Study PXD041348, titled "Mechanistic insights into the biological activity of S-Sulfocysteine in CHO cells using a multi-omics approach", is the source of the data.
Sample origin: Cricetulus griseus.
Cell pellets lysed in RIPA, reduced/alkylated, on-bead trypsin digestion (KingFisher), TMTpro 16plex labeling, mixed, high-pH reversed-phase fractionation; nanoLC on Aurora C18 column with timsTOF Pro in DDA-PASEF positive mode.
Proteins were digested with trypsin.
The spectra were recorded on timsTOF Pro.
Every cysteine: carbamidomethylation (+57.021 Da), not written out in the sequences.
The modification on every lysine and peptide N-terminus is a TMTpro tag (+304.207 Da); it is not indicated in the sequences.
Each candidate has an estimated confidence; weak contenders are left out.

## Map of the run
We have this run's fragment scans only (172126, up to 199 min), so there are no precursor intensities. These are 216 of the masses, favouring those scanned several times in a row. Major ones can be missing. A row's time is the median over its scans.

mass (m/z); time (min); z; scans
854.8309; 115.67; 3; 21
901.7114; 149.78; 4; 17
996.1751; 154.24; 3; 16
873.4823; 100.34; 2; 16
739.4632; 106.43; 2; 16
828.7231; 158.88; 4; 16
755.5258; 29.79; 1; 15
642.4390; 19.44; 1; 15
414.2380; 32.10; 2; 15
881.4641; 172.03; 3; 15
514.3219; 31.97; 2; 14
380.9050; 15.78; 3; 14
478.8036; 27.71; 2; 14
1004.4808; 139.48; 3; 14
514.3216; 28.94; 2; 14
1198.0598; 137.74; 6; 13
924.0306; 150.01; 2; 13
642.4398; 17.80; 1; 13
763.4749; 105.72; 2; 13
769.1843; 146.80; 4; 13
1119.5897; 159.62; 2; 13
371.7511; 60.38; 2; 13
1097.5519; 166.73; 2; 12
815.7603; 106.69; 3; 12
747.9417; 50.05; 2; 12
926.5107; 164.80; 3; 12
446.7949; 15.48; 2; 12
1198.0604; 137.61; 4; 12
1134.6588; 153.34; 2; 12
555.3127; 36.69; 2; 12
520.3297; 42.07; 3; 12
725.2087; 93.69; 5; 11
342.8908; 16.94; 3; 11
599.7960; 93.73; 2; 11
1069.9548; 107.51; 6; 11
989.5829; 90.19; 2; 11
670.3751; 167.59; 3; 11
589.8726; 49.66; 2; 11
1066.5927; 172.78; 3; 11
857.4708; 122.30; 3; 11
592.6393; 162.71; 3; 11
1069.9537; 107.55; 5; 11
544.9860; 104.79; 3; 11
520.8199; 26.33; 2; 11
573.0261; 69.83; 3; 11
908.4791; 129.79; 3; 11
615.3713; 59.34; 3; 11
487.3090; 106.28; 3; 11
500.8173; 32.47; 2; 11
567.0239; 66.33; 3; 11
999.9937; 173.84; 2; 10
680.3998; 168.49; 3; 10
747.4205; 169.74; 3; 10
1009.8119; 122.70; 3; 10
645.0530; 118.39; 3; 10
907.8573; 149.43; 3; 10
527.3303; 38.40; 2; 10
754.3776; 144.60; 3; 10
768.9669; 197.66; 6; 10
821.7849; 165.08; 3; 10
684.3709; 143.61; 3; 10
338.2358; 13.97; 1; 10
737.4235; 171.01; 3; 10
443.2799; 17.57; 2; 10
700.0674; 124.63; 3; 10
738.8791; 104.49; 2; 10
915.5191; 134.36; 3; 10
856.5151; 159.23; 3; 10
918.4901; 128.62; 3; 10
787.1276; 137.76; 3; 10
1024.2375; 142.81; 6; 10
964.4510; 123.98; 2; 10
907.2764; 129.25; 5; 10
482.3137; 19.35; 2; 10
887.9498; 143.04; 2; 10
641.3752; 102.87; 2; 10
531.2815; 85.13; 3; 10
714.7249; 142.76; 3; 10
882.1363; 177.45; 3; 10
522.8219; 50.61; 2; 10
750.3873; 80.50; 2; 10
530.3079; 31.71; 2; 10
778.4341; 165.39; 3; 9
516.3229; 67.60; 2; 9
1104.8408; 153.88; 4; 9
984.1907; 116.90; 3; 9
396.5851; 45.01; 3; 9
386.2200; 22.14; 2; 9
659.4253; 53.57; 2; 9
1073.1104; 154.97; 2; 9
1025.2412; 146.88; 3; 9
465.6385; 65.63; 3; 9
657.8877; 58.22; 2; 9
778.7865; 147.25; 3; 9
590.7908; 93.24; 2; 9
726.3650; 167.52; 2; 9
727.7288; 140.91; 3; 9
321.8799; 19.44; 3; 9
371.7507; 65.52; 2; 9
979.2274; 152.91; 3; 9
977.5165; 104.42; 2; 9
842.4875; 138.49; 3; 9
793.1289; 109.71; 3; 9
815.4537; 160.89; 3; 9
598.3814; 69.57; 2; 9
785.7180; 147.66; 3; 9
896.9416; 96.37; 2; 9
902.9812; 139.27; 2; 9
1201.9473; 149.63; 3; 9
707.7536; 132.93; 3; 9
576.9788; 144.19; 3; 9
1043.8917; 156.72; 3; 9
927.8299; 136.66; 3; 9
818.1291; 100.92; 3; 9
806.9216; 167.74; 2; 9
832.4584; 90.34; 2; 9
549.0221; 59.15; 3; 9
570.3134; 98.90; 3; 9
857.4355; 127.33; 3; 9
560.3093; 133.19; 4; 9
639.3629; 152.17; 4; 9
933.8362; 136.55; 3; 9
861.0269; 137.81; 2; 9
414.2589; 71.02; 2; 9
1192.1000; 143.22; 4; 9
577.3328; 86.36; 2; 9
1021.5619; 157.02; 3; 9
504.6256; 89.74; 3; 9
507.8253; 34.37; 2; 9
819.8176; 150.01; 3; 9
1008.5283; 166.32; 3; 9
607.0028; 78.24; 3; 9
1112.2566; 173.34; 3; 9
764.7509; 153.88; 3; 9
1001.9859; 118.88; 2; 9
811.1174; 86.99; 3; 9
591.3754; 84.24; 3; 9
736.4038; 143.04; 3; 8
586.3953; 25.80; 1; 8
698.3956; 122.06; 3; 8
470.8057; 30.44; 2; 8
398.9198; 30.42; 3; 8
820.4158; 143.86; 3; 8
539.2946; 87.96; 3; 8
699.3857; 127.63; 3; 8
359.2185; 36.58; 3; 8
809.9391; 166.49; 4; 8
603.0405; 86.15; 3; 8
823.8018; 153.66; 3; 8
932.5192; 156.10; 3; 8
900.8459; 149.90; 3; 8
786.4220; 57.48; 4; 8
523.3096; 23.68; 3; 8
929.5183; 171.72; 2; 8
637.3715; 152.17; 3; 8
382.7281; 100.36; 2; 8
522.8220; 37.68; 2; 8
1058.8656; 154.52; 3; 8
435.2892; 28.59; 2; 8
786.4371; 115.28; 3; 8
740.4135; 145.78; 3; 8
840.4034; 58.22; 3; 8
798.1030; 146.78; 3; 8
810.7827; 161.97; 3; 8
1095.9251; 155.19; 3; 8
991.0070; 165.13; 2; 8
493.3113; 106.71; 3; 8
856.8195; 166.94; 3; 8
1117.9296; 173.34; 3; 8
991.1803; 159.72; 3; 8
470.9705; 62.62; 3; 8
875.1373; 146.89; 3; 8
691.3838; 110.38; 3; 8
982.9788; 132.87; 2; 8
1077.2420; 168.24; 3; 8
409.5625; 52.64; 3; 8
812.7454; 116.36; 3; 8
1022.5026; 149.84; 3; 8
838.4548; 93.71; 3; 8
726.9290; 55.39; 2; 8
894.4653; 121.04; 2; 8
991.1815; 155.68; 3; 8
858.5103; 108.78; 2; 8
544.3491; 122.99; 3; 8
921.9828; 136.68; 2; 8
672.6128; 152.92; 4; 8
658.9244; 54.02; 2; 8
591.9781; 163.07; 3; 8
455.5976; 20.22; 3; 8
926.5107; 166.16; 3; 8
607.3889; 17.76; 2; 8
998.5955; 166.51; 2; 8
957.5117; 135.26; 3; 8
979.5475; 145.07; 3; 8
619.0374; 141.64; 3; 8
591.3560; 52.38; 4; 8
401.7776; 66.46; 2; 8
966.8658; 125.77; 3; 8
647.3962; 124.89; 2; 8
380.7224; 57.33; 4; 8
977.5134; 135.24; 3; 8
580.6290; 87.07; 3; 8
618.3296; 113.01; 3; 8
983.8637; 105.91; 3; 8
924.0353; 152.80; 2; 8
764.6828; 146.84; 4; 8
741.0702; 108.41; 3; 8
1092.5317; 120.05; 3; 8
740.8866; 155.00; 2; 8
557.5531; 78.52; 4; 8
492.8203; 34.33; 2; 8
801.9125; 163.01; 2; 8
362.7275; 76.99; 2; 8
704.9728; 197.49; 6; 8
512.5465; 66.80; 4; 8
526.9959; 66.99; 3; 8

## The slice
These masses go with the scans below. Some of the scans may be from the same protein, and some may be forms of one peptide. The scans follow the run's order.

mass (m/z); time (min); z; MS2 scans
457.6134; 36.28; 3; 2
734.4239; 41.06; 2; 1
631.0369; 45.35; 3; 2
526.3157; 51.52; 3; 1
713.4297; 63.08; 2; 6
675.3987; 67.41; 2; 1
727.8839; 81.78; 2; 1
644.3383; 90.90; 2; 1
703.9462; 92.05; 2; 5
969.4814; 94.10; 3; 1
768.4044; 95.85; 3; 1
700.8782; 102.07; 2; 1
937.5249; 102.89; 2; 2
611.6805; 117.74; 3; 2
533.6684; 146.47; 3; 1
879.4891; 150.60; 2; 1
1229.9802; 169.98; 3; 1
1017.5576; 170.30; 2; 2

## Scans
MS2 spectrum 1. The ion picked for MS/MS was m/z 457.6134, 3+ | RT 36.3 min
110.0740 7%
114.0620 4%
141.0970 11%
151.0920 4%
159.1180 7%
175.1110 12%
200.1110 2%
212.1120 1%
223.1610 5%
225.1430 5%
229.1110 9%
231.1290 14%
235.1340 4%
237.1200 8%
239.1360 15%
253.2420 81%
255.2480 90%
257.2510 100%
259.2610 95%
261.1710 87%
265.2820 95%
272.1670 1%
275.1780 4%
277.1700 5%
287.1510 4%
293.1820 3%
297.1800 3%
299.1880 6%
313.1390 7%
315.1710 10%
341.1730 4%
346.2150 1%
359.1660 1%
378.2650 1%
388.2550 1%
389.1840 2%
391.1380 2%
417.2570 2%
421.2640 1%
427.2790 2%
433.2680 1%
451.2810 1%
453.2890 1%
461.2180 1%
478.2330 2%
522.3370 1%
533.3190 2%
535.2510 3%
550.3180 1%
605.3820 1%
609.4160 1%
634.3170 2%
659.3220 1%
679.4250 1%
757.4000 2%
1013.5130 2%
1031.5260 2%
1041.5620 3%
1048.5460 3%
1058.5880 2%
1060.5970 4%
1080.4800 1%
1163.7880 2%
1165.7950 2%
Annotation:
478.2330: y4
535.2510: y5 +G
634.3170: y6 +V
212.1120: y6 3+
359.1660: y3-H2O
Candidate: KVGTSDR
Est. probability: 0.65
Protein: Cation-independent mannose-6-phosphate receptor (Igf2r, A0A8C2MX50), if the peptide is right

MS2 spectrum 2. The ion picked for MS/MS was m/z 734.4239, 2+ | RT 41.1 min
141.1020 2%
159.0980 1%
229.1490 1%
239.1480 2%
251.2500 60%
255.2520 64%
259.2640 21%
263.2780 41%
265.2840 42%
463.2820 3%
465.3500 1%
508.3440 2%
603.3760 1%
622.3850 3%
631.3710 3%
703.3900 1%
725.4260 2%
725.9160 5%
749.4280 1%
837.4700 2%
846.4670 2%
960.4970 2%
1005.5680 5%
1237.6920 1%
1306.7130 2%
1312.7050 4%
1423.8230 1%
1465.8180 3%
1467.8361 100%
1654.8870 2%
Annotation:
508.3440: y2 +GK
622.3850: y3 +N
837.4700: y5 +SQ
1005.5680: y7 +PA
463.2820: b2 +GT
631.3710: b4 +PA
846.4670: b6 +SQ
960.4970: b7 +N
603.3760: a4
725.4260: parent-H2O 2+
725.9160: parent-NH3 2+
1467.8361: parent
Candidate: GTPASQNGK
Est. probability: 0.65
Protein: Nucleolar and coiled-body phosphoprotein 1-like isoform 1 (H671_3g10210, A0A061I786), if the peptide is right

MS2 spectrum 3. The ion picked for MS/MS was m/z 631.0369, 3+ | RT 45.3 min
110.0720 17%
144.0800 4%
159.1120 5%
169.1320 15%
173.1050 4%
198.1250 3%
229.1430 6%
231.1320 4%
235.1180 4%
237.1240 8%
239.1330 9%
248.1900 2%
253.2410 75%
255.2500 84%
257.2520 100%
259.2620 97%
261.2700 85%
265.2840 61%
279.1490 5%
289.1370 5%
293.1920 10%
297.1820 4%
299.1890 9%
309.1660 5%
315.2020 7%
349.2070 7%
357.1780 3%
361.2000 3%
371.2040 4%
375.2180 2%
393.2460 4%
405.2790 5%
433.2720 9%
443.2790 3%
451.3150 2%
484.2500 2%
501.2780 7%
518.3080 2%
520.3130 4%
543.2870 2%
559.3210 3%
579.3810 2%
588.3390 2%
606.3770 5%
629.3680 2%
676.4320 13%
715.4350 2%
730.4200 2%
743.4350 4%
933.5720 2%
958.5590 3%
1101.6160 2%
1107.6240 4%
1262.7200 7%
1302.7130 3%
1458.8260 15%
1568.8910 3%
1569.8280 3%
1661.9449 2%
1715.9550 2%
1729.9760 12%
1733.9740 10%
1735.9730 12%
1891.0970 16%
Annotation:
501.2780: y4
933.5720: y5 +K
1262.7200: y9
1458.8260: y11 +PV
433.2720: b1 +Q
484.2500: y4-NH3
1101.6160: y7-NH3
405.2790: a1
1891.0970: parent
Candidate: QPVGSGQKPQTR
Est. probability: 0.90
Protein: Nucleolar and coiled-body phosphoprotein 1-like isoform 1 (H671_3g10210, A0A061I786)

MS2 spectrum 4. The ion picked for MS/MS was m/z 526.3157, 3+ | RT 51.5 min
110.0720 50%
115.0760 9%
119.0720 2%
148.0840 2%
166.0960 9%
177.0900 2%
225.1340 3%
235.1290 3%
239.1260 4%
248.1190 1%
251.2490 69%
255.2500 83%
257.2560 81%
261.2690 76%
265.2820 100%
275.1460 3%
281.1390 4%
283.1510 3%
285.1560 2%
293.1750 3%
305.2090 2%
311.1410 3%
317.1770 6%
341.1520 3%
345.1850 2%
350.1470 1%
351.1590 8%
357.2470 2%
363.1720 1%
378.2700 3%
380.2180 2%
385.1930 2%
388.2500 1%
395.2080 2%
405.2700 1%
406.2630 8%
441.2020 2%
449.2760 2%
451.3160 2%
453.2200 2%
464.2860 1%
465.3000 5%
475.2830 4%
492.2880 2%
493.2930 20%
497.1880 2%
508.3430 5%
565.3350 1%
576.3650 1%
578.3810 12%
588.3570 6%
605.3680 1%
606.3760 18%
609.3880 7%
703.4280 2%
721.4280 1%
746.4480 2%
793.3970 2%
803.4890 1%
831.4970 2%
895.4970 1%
Annotation:
451.3160: y1 +K
508.3430: y2 +G
609.3880: y3 +T
746.4480: y4 +H
406.2630: b1 +T
493.2930: b2 +S
606.3760: b3 +L
703.4280: b4 +P
831.4970: b5 +Q
475.2830: b2-H2O
588.3570: b3-H2O
378.2700: a1
465.3000: a2
578.3810: a3
803.4890: a5
110.0720: H immonium
Candidate: TSLPQHTGK
Est. probability: 0.99
Protein: Nucleolar and coiled-body phosphoprotein 1-like isoform 1 (H671_3g10210, A0A061I786)

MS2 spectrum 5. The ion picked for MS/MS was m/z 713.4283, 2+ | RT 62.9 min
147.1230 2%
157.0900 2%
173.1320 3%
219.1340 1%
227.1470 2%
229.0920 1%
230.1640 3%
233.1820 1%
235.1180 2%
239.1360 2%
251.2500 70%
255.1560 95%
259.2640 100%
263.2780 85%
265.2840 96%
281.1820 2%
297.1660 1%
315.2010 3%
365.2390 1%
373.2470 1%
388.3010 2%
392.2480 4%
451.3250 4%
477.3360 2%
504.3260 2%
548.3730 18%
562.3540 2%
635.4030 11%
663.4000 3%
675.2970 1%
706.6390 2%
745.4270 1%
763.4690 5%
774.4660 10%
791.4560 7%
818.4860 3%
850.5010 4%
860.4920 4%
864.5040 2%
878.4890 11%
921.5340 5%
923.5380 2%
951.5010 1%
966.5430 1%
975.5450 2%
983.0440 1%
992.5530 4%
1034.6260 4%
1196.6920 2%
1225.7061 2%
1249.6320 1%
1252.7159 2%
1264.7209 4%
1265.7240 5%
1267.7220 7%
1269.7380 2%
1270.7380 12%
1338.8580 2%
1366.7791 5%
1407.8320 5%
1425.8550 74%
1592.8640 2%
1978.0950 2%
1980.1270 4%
Annotation:
451.3250: y1 +K
548.3730: y2 +P
635.4030: y3 +S
763.4690: y4 +Q
864.5040: y5 +T
921.5340: y6 +G
1034.6260: y7 +L
392.2480: b1 +S
562.3540: b3 +LG
663.4000: b4 +T
791.4560: b5 +Q
878.4890: b6 +S
975.5450: b7 +P
860.4920: b6-H2O
477.3360: a2
850.5010: a6
1425.8550: parent
Candidate: SLGTQSPK
Est. probability: 0.90
Protein: Nucleolar and coiled-body phosphoprotein 1-like isoform 1 (H671_3g10210, A0A061I786)

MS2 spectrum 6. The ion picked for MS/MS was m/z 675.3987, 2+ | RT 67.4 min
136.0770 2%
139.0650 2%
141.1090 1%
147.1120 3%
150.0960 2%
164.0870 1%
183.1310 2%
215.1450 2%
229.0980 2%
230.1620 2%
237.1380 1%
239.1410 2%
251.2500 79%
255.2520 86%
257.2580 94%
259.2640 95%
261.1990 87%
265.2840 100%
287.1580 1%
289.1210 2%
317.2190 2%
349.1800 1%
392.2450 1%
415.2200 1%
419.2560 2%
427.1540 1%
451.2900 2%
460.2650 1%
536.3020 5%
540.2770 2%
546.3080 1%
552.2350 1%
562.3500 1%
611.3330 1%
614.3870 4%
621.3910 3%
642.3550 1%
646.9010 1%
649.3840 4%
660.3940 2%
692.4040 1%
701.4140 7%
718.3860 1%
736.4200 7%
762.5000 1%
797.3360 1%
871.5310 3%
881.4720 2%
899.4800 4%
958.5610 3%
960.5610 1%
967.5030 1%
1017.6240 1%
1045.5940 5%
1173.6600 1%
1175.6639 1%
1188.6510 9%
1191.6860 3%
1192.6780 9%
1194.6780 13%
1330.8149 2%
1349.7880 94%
Annotation:
614.3870: y2 +YK
701.4140: y3 +S
871.5310: y5 +GI
958.5610: y6 +S
392.2450: b1 +S
536.3020: b3 +SG
649.3840: b4 +I
736.4200: b5 +S
899.4800: b6 +Y
881.4720: b6-H2O
451.2900: a2
621.3910: a4
136.0770: Y immonium
Candidate: SSGISYK
Est. probability: 0.90
Protein: Cation-independent mannose-6-phosphate receptor (Igf2r, A0A8C2MX50)

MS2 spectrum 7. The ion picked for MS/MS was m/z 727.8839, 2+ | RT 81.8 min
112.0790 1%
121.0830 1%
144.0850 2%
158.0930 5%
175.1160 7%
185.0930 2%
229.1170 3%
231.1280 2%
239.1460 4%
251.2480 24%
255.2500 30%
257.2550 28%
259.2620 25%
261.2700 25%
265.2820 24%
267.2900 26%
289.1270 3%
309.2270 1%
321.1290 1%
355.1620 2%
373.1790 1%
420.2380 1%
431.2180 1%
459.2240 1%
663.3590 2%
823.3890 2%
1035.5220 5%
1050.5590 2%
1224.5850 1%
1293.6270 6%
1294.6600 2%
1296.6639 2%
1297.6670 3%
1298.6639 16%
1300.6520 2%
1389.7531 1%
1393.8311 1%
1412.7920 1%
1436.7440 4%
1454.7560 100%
Annotation:
175.1160: y1 +R
1035.5220: y10
420.2380: b1 +D
663.3590: b4 +SGV
823.3890: b5 +C
158.0930: y1-NH3
1454.7560: parent
Candidate: DSGVCLLSGSR
Est. probability: 0.90
Protein: Cation-independent mannose-6-phosphate receptor (Igf2r, A0A8C2MX50)

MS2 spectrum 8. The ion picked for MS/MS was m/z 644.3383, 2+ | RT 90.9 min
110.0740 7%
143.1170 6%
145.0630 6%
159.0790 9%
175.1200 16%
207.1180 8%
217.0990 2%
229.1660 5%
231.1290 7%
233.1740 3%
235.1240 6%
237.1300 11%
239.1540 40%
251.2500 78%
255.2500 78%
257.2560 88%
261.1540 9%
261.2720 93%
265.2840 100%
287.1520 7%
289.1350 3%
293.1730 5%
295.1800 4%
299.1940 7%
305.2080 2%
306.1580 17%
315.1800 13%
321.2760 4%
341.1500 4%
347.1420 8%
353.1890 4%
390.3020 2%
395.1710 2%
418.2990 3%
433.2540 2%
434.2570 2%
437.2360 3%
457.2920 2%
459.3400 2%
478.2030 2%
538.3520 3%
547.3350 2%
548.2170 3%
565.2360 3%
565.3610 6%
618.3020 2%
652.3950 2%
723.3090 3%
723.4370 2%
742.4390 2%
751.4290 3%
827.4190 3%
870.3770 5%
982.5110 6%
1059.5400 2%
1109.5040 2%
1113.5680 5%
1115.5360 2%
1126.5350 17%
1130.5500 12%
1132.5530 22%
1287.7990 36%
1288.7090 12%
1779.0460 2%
Annotation:
175.1200: y1 +R
306.1580: y2 +M
478.2030: y4 +GD
565.2360: y5 +S
723.3090: y7 +SA
870.3770: y8 +F
418.2990: b1 +L
565.3610: b2 +F
652.3950: b3 +S
723.4370: b4 +A
982.5110: b7 +SGD
1113.5680: b8 +M
289.1350: y2-NH3
548.2170: y5-NH3
390.3020: a1
Candidate: LFSASGDMR
Est. probability: 0.90
Protein: Cation-independent mannose-6-phosphate receptor (Igf2r, A0A8C2MX50)

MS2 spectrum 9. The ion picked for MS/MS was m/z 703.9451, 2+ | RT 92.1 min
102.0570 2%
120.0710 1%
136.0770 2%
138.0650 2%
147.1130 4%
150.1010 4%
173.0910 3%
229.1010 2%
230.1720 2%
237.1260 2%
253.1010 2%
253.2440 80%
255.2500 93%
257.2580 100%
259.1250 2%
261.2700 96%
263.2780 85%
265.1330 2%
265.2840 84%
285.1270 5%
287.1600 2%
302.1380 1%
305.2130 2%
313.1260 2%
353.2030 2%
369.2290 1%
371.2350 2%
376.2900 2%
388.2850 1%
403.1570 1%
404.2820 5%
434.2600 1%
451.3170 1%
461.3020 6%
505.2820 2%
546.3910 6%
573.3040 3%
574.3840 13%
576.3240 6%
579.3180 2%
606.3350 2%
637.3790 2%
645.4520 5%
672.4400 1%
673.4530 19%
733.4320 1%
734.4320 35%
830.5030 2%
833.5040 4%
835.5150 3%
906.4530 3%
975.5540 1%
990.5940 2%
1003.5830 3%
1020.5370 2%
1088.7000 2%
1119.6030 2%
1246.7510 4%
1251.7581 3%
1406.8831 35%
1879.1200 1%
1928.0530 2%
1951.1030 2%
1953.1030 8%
Annotation:
451.3170: y1 +K
637.3790: y3 +GE
734.4320: y4 +P
833.5040: y5 +V
404.2820: b1 +V
461.3020: b2 +G
574.3840: b3 +L
673.4530: b4 +V
376.2900: a1
546.3910: a3
1406.8831: parent
305.2130: tag ion
Candidate: VGLVPGEK
Est. probability: 0.90
Protein: Cation-independent mannose-6-phosphate receptor (Igf2r, A0A8C2MX50)

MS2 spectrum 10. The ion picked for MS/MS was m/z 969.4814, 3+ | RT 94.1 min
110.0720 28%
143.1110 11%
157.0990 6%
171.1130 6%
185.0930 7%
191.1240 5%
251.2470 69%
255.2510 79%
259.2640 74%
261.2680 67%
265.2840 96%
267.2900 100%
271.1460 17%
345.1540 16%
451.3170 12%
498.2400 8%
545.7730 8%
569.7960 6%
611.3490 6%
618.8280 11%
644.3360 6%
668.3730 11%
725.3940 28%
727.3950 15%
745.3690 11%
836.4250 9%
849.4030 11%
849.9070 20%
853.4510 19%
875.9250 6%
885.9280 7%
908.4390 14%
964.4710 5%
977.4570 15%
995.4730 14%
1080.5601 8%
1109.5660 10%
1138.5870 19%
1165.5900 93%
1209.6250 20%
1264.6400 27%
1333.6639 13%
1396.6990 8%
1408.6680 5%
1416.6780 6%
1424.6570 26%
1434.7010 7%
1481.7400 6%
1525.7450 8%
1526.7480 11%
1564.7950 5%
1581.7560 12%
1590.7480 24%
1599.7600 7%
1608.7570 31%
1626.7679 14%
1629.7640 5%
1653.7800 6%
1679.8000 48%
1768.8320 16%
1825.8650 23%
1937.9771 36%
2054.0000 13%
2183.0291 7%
Annotation:
451.3170: y1 +K
611.3490: y2 +C
668.3730: y3 +G
725.3940: y4 +G
853.4510: y5 +Q
1138.5870: y8 +GLD
569.7960: y8 2+
1209.6250: y9 +A
644.3360: b3 +DSH
745.3690: b4 +T
908.4390: b5 +Y
995.4730: b6 +S
498.2400: b6 2+
1165.5900: b8 +IG
1264.6400: b9 +V
1424.6570: b10 +C
1525.7450: b11 +T
1626.7679: b12 +T
849.4030: b13 2+ +A
1768.8320: b14 +A
1825.8650: b15 +G
2054.0000: b17 +LD
836.4250: y5-NH3
977.4570: b6-H2O
545.7730: b7-H2O 2+
1608.7570: b12-H2O
1679.8000: b13-H2O
875.9250: b14-H2O 2+
171.1130: internal-IG
110.0720: H immonium
849.9070: b13 2+ isotope
1526.7480: b11 isotope
Candidate: DSHTYSIGVCTTAAGLDQGGCK
Est. probability: 0.99
Protein: Cation-independent mannose-6-phosphate receptor (Igf2r, A0A8C2MX50)

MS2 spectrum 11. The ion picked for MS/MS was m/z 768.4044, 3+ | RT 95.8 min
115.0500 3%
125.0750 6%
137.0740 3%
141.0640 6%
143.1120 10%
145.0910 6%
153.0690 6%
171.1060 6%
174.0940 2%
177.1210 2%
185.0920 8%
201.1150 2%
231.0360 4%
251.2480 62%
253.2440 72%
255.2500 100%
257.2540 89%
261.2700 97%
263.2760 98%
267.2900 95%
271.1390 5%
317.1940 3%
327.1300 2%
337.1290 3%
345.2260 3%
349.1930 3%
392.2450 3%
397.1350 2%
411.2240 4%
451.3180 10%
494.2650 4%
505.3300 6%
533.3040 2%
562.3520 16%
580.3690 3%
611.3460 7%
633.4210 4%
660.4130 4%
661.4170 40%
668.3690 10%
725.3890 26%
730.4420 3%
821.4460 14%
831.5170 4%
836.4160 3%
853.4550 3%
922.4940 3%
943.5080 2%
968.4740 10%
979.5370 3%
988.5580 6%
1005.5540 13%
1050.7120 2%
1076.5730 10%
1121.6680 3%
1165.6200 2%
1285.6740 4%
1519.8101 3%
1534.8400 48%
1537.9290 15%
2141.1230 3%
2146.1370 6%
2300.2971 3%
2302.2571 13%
Against scan 10, the neutral mass is about 603.23 Da lighter. Recurring here: that scan's y1, y2, y3, y4 and y5. Moved by the same mass: scan 10's b6 to 392.2450 (b1 here), b8 to 562.3520 (b3 here), b9 to 661.4170 (b4 here), b11 to 922.4940 (b6 here), b14 to 1165.6200 (b9 here).
Annotation:
451.3180: y1 +K
611.3460: y2 +C
668.3690: y3 +G
725.3890: y4 +G
853.4550: y5 +Q
968.4740: y6 +D
392.2450: b1 +S
505.3300: b2 +I
562.3520: b3 +G
661.4170: b4 +V
821.4460: b5 +C
922.4940: b6 +T
1165.6200: b9 +TAA
836.4160: y5-NH3
1076.5730: b8-H2O
633.4210: a4
Candidate: SIGVCTTAAGLDQGGCK
Est. probability: 0.99
Protein: Cation-independent mannose-6-phosphate receptor (Igf2r, A0A8C2MX50)

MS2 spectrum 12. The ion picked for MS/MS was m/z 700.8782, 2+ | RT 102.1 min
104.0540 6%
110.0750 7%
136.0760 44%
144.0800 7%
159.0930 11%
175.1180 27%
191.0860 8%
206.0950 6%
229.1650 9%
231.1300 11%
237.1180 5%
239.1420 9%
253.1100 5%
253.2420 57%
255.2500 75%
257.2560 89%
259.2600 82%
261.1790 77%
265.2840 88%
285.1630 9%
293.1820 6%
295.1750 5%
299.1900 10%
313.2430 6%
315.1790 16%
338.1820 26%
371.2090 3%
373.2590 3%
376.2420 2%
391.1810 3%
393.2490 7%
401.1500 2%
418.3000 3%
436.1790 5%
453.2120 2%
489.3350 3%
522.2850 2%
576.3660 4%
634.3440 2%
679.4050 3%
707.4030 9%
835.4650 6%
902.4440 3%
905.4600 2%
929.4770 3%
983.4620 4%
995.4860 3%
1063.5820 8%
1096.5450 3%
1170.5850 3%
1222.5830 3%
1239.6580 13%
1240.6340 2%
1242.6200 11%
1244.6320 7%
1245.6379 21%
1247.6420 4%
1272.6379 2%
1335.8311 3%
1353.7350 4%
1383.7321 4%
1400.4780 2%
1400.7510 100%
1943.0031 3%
Annotation:
175.1180: y1 +R
338.1820: y2 +Y
453.2120: y3 +D
983.4620: y8
418.3000: b1 +L
489.3350: b2 +A
576.3660: b3 +S
707.4030: b4 +M
835.4650: b5 +Q
1063.5820: b7 +LD
436.1790: y3-NH3
1400.7510: parent
104.0540: M immonium
136.0760: Y immonium
Candidate: LASMQLDYR
Est. probability: 0.99
Protein: Cation-independent mannose-6-phosphate receptor (Igf2r, A0A8C2MX50)

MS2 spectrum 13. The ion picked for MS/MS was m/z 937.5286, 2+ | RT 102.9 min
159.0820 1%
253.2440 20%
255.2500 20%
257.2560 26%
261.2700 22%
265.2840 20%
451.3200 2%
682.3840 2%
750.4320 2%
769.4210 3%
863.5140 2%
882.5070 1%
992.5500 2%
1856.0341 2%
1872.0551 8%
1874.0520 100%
Annotation:
451.3200: y1 +K
682.3840: y3 +CA
769.4210: y4 +S
882.5070: y5 +L
750.4320: b5
863.5140: b6 +I
992.5500: b7 +E
1874.0520: parent
Candidate: TASSVIELSCAK
Est. probability: 0.90
Protein: Cation-independent mannose-6-phosphate receptor (Igf2r, A0A8C2MX50)

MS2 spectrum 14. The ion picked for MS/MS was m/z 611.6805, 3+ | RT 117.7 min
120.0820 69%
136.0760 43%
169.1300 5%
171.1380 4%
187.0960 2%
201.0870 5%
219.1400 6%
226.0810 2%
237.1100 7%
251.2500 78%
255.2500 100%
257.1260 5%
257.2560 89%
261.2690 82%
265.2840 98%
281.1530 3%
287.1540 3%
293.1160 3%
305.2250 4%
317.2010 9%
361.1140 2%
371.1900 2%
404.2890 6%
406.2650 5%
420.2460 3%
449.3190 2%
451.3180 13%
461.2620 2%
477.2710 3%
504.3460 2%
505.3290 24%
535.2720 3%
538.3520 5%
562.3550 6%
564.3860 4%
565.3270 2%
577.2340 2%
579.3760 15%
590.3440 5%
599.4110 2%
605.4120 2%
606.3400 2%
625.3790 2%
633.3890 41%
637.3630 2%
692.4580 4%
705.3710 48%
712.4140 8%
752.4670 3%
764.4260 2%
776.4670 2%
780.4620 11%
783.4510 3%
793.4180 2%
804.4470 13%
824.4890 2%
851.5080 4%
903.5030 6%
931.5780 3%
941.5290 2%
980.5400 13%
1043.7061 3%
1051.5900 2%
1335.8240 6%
Annotation:
451.3180: y1 +K
538.3520: y2 +S
625.3790: y3 +S
712.4140: y4 +S
783.4510: y5 +A
590.3440: b3 +GDL
705.3710: b4 +D
804.4470: b5 +V
903.5030: b6 +V
562.3550: a3
120.0820: F immonium
Candidate: GDLDVVFASSSK
Est. probability: 0.98
Protein: Cation-independent mannose-6-phosphate receptor (Igf2r, A0A8C2MX50)

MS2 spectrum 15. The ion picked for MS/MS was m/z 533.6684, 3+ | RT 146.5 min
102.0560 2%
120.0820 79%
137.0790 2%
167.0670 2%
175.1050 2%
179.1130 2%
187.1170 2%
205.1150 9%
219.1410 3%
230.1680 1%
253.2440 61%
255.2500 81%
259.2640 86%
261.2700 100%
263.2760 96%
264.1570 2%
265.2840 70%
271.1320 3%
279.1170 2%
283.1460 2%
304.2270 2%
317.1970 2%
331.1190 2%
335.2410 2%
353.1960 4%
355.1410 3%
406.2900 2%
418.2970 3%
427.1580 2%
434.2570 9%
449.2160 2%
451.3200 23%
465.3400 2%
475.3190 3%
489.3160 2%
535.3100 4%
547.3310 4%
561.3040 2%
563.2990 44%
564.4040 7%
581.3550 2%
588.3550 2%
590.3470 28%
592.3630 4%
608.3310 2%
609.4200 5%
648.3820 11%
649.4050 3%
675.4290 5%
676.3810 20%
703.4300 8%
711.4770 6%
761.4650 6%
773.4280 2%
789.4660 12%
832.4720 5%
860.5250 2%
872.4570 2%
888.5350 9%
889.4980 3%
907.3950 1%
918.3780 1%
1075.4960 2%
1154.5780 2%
Annotation:
451.3200: y1 +K
564.4040: y2 +I
711.4770: y3 +F
434.2570: b1 +E
563.2990: b2 +E
676.3810: b3 +I
789.4660: b4 +L
888.5350: b5 +V
535.3100: a2
648.3820: a3
102.0560: E immonium
120.0820: F immonium
Candidate: EEILVFIK
Est. probability: 0.99
Protein: Geranylgeranyl transferase type-2 subunit beta (H671_1g2461, A0A061INY2)
Apparently also in the isolation window: GLDLEGFLK, 3+, precursor 533.99. Ions: b2 475.3190, b3 590.3470, b4 703.4300, b5 832.4720, b6 889.4980

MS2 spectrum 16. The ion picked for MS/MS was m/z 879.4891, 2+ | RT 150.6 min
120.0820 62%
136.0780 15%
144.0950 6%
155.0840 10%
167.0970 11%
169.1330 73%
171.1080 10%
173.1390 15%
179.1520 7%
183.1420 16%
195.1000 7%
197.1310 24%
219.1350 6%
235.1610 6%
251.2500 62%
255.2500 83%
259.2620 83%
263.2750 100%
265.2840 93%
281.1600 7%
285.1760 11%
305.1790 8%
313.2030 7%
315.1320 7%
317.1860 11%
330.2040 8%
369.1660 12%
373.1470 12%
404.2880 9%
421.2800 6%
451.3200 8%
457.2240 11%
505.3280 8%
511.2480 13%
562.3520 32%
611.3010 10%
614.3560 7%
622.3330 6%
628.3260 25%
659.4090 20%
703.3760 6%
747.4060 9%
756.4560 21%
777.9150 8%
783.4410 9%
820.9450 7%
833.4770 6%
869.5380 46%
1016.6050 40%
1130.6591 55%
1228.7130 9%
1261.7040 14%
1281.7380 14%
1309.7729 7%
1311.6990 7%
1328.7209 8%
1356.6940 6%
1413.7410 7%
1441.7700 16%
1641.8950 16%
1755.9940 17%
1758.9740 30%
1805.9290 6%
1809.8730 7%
Annotation:
628.3260: y6
404.2880: b1 +V
505.3280: b2 +T
562.3520: b3 +G
659.4090: b4 +P
756.4560: b5 +P
869.5380: b6 +I
1016.6050: b7 +F
1130.6591: b8 +N
611.3010: y6-NH3
315.1320: internal-ANE
511.2480: internal-PVANE
120.0820: F immonium
Candidate: VTGPPIFNPVANEV
Est. probability: 0.99
Protein: Cation-independent mannose-6-phosphate receptor (Igf2r, A0A8C2MX50)

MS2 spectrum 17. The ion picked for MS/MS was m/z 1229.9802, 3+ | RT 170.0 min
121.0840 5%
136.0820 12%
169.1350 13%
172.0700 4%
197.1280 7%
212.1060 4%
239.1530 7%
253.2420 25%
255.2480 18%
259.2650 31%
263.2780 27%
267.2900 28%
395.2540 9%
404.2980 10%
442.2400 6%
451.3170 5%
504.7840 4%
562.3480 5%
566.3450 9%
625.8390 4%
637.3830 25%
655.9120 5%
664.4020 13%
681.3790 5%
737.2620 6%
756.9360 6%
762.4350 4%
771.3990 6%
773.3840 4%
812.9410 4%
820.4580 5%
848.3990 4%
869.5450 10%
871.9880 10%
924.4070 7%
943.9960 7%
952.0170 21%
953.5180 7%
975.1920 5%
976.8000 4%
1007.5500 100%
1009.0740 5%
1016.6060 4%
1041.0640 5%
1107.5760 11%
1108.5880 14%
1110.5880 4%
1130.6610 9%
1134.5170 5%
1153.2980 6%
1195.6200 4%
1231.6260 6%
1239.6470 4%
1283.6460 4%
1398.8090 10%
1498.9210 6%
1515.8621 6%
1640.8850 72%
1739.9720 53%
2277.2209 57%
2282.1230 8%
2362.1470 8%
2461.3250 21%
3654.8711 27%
Relative to scan 16, the neutral mass is about 1929.96 Da heavier. Shared peaks include that scan's b3, b6, b7 and b8.
Annotation:
451.3170: y1 +K
566.3450: y2 +D
637.3830: y3 +A
1007.5500: y6 +PCL
1108.5880: y7 +T
1195.6200: y8 +S
2362.1470: y18
562.3480: b3 +VTG
869.5450: b6 +PPI
1016.6060: b7 +F
1130.6610: b8 +N
1640.8850: b13
1739.9720: b14 +V
2277.2209: b18
197.1280: internal-PV
Candidate: VTGPPIFNPVANEVYLNFESSTPCLADK
Est. probability: 0.99
Protein: Cation-independent mannose-6-phosphate receptor (Igf2r, A0A8C2MX50)

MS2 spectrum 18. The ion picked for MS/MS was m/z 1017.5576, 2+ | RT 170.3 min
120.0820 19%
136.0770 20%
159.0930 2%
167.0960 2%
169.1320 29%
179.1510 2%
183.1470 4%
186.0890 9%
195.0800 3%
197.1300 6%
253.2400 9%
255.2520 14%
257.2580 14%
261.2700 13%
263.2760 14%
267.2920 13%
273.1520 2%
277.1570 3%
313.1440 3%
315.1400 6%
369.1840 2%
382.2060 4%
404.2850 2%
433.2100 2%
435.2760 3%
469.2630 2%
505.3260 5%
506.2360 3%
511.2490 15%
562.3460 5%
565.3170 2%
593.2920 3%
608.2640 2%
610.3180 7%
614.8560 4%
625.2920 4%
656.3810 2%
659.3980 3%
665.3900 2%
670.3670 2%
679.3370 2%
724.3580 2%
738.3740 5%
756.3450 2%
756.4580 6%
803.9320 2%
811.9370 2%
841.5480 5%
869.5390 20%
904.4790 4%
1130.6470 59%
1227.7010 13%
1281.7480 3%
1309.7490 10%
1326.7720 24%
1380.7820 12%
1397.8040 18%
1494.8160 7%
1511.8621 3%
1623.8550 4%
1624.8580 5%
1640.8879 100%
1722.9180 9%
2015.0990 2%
Relative to scan 16, this peptide measures about 276.14 Da heavier. Recurring here: scan 16's b1, b2, b3, b4, b5, b6 and b8. Shifted by that mass: that scan's y6 to 904.4790 (y8 here).
Annotation:
904.4790: y8
404.2850: b1 +V
505.3260: b2 +T
562.3460: b3 +G
659.3980: b4 +P
756.4580: b5 +P
869.5390: b6 +I
1130.6470: b8 +FN
1227.7010: b9 +P
1326.7720: b10 +V
1397.8040: b11 +A
1511.8621: b12 +N
1640.8879: b13 +E
1309.7490: b10-NH3
1380.7820: b11-NH3
1494.8160: b12-NH3
1623.8550: b13-NH3
1722.9180: b14-NH3
841.5480: a6
382.2060: internal-NPVA
511.2490: internal-PVANE
610.3180: internal-PVANEV
120.0820: F immonium
136.0770: Y immonium
1624.8580: b13-NH3 isotope
Candidate: VTGPPIFNPVANEVYL
Est. probability: 0.99
Protein: Cation-independent mannose-6-phosphate receptor (Igf2r, A0A8C2MX50)

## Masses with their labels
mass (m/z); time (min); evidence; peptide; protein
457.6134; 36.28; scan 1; KVGTSDR (uncertain); Igf2r, if the peptide is right
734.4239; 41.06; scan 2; GTPASQNGK (uncertain); Nucleolar and coiled-body phosphoprotein 1-like isoform 1 (A0A061I786), if the peptide is right
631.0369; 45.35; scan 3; QPVGSGQKPQTR; Nucleolar and coiled-body phosphoprotein 1-like isoform 1 (A0A061I786)
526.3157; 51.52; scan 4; TSLPQHTGK; Nucleolar and coiled-body phosphoprotein 1-like isoform 1 (A0A061I786)
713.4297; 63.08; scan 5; SLGTQSPK; Nucleolar and coiled-body phosphoprotein 1-like isoform 1 (A0A061I786)
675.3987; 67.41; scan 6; SSGISYK; Igf2r
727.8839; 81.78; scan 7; DSGVCLLSGSR; Igf2r
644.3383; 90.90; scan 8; LFSASGDMR; Igf2r
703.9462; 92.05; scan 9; VGLVPGEK; Igf2r
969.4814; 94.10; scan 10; DSHTYSIGVCTTAAGLDQGGCK; Igf2r
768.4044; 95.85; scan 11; SIGVCTTAAGLDQGGCK; Igf2r
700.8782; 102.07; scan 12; LASMQLDYR; Igf2r
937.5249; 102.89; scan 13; TASSVIELSCAK; Igf2r
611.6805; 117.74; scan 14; GDLDVVFASSSK; Igf2r
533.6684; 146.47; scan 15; EEILVFIK; Geranylgeranyl transferase type-2 subunit beta (A0A061INY2)
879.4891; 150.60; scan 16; VTGPPIFNPVANEV; Igf2r
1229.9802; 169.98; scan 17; VTGPPIFNPVANEVYLNFESSTPCLADK; Igf2r
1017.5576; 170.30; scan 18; VTGPPIFNPVANEVYL; Igf2r

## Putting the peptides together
- Scans 3, 4 and 5: 3 peptides of Nucleolar and coiled-body phosphoprotein 1-like isoform 1 (H671_3g10210, A0A061I786). These scans cover residues 113-121, 331-338 and 440-451 of its 719 residues. Scan 2 may belong here too.
- Scans 6, 7, 8, 9, 10, 11, 12, 13, 14, 16, 17 and 18: 12 peptides of Cation-independent mannose-6-phosphate receptor (Igf2r, A0A8C2MX50). These scans cover residues 1728-1755, 1831-1863, 1870-1878, 2088-2099, 2158-2166, 2221-2232, 2344-2350 and 2451-2458 of its 2491 residues. Scan 1 may belong here too.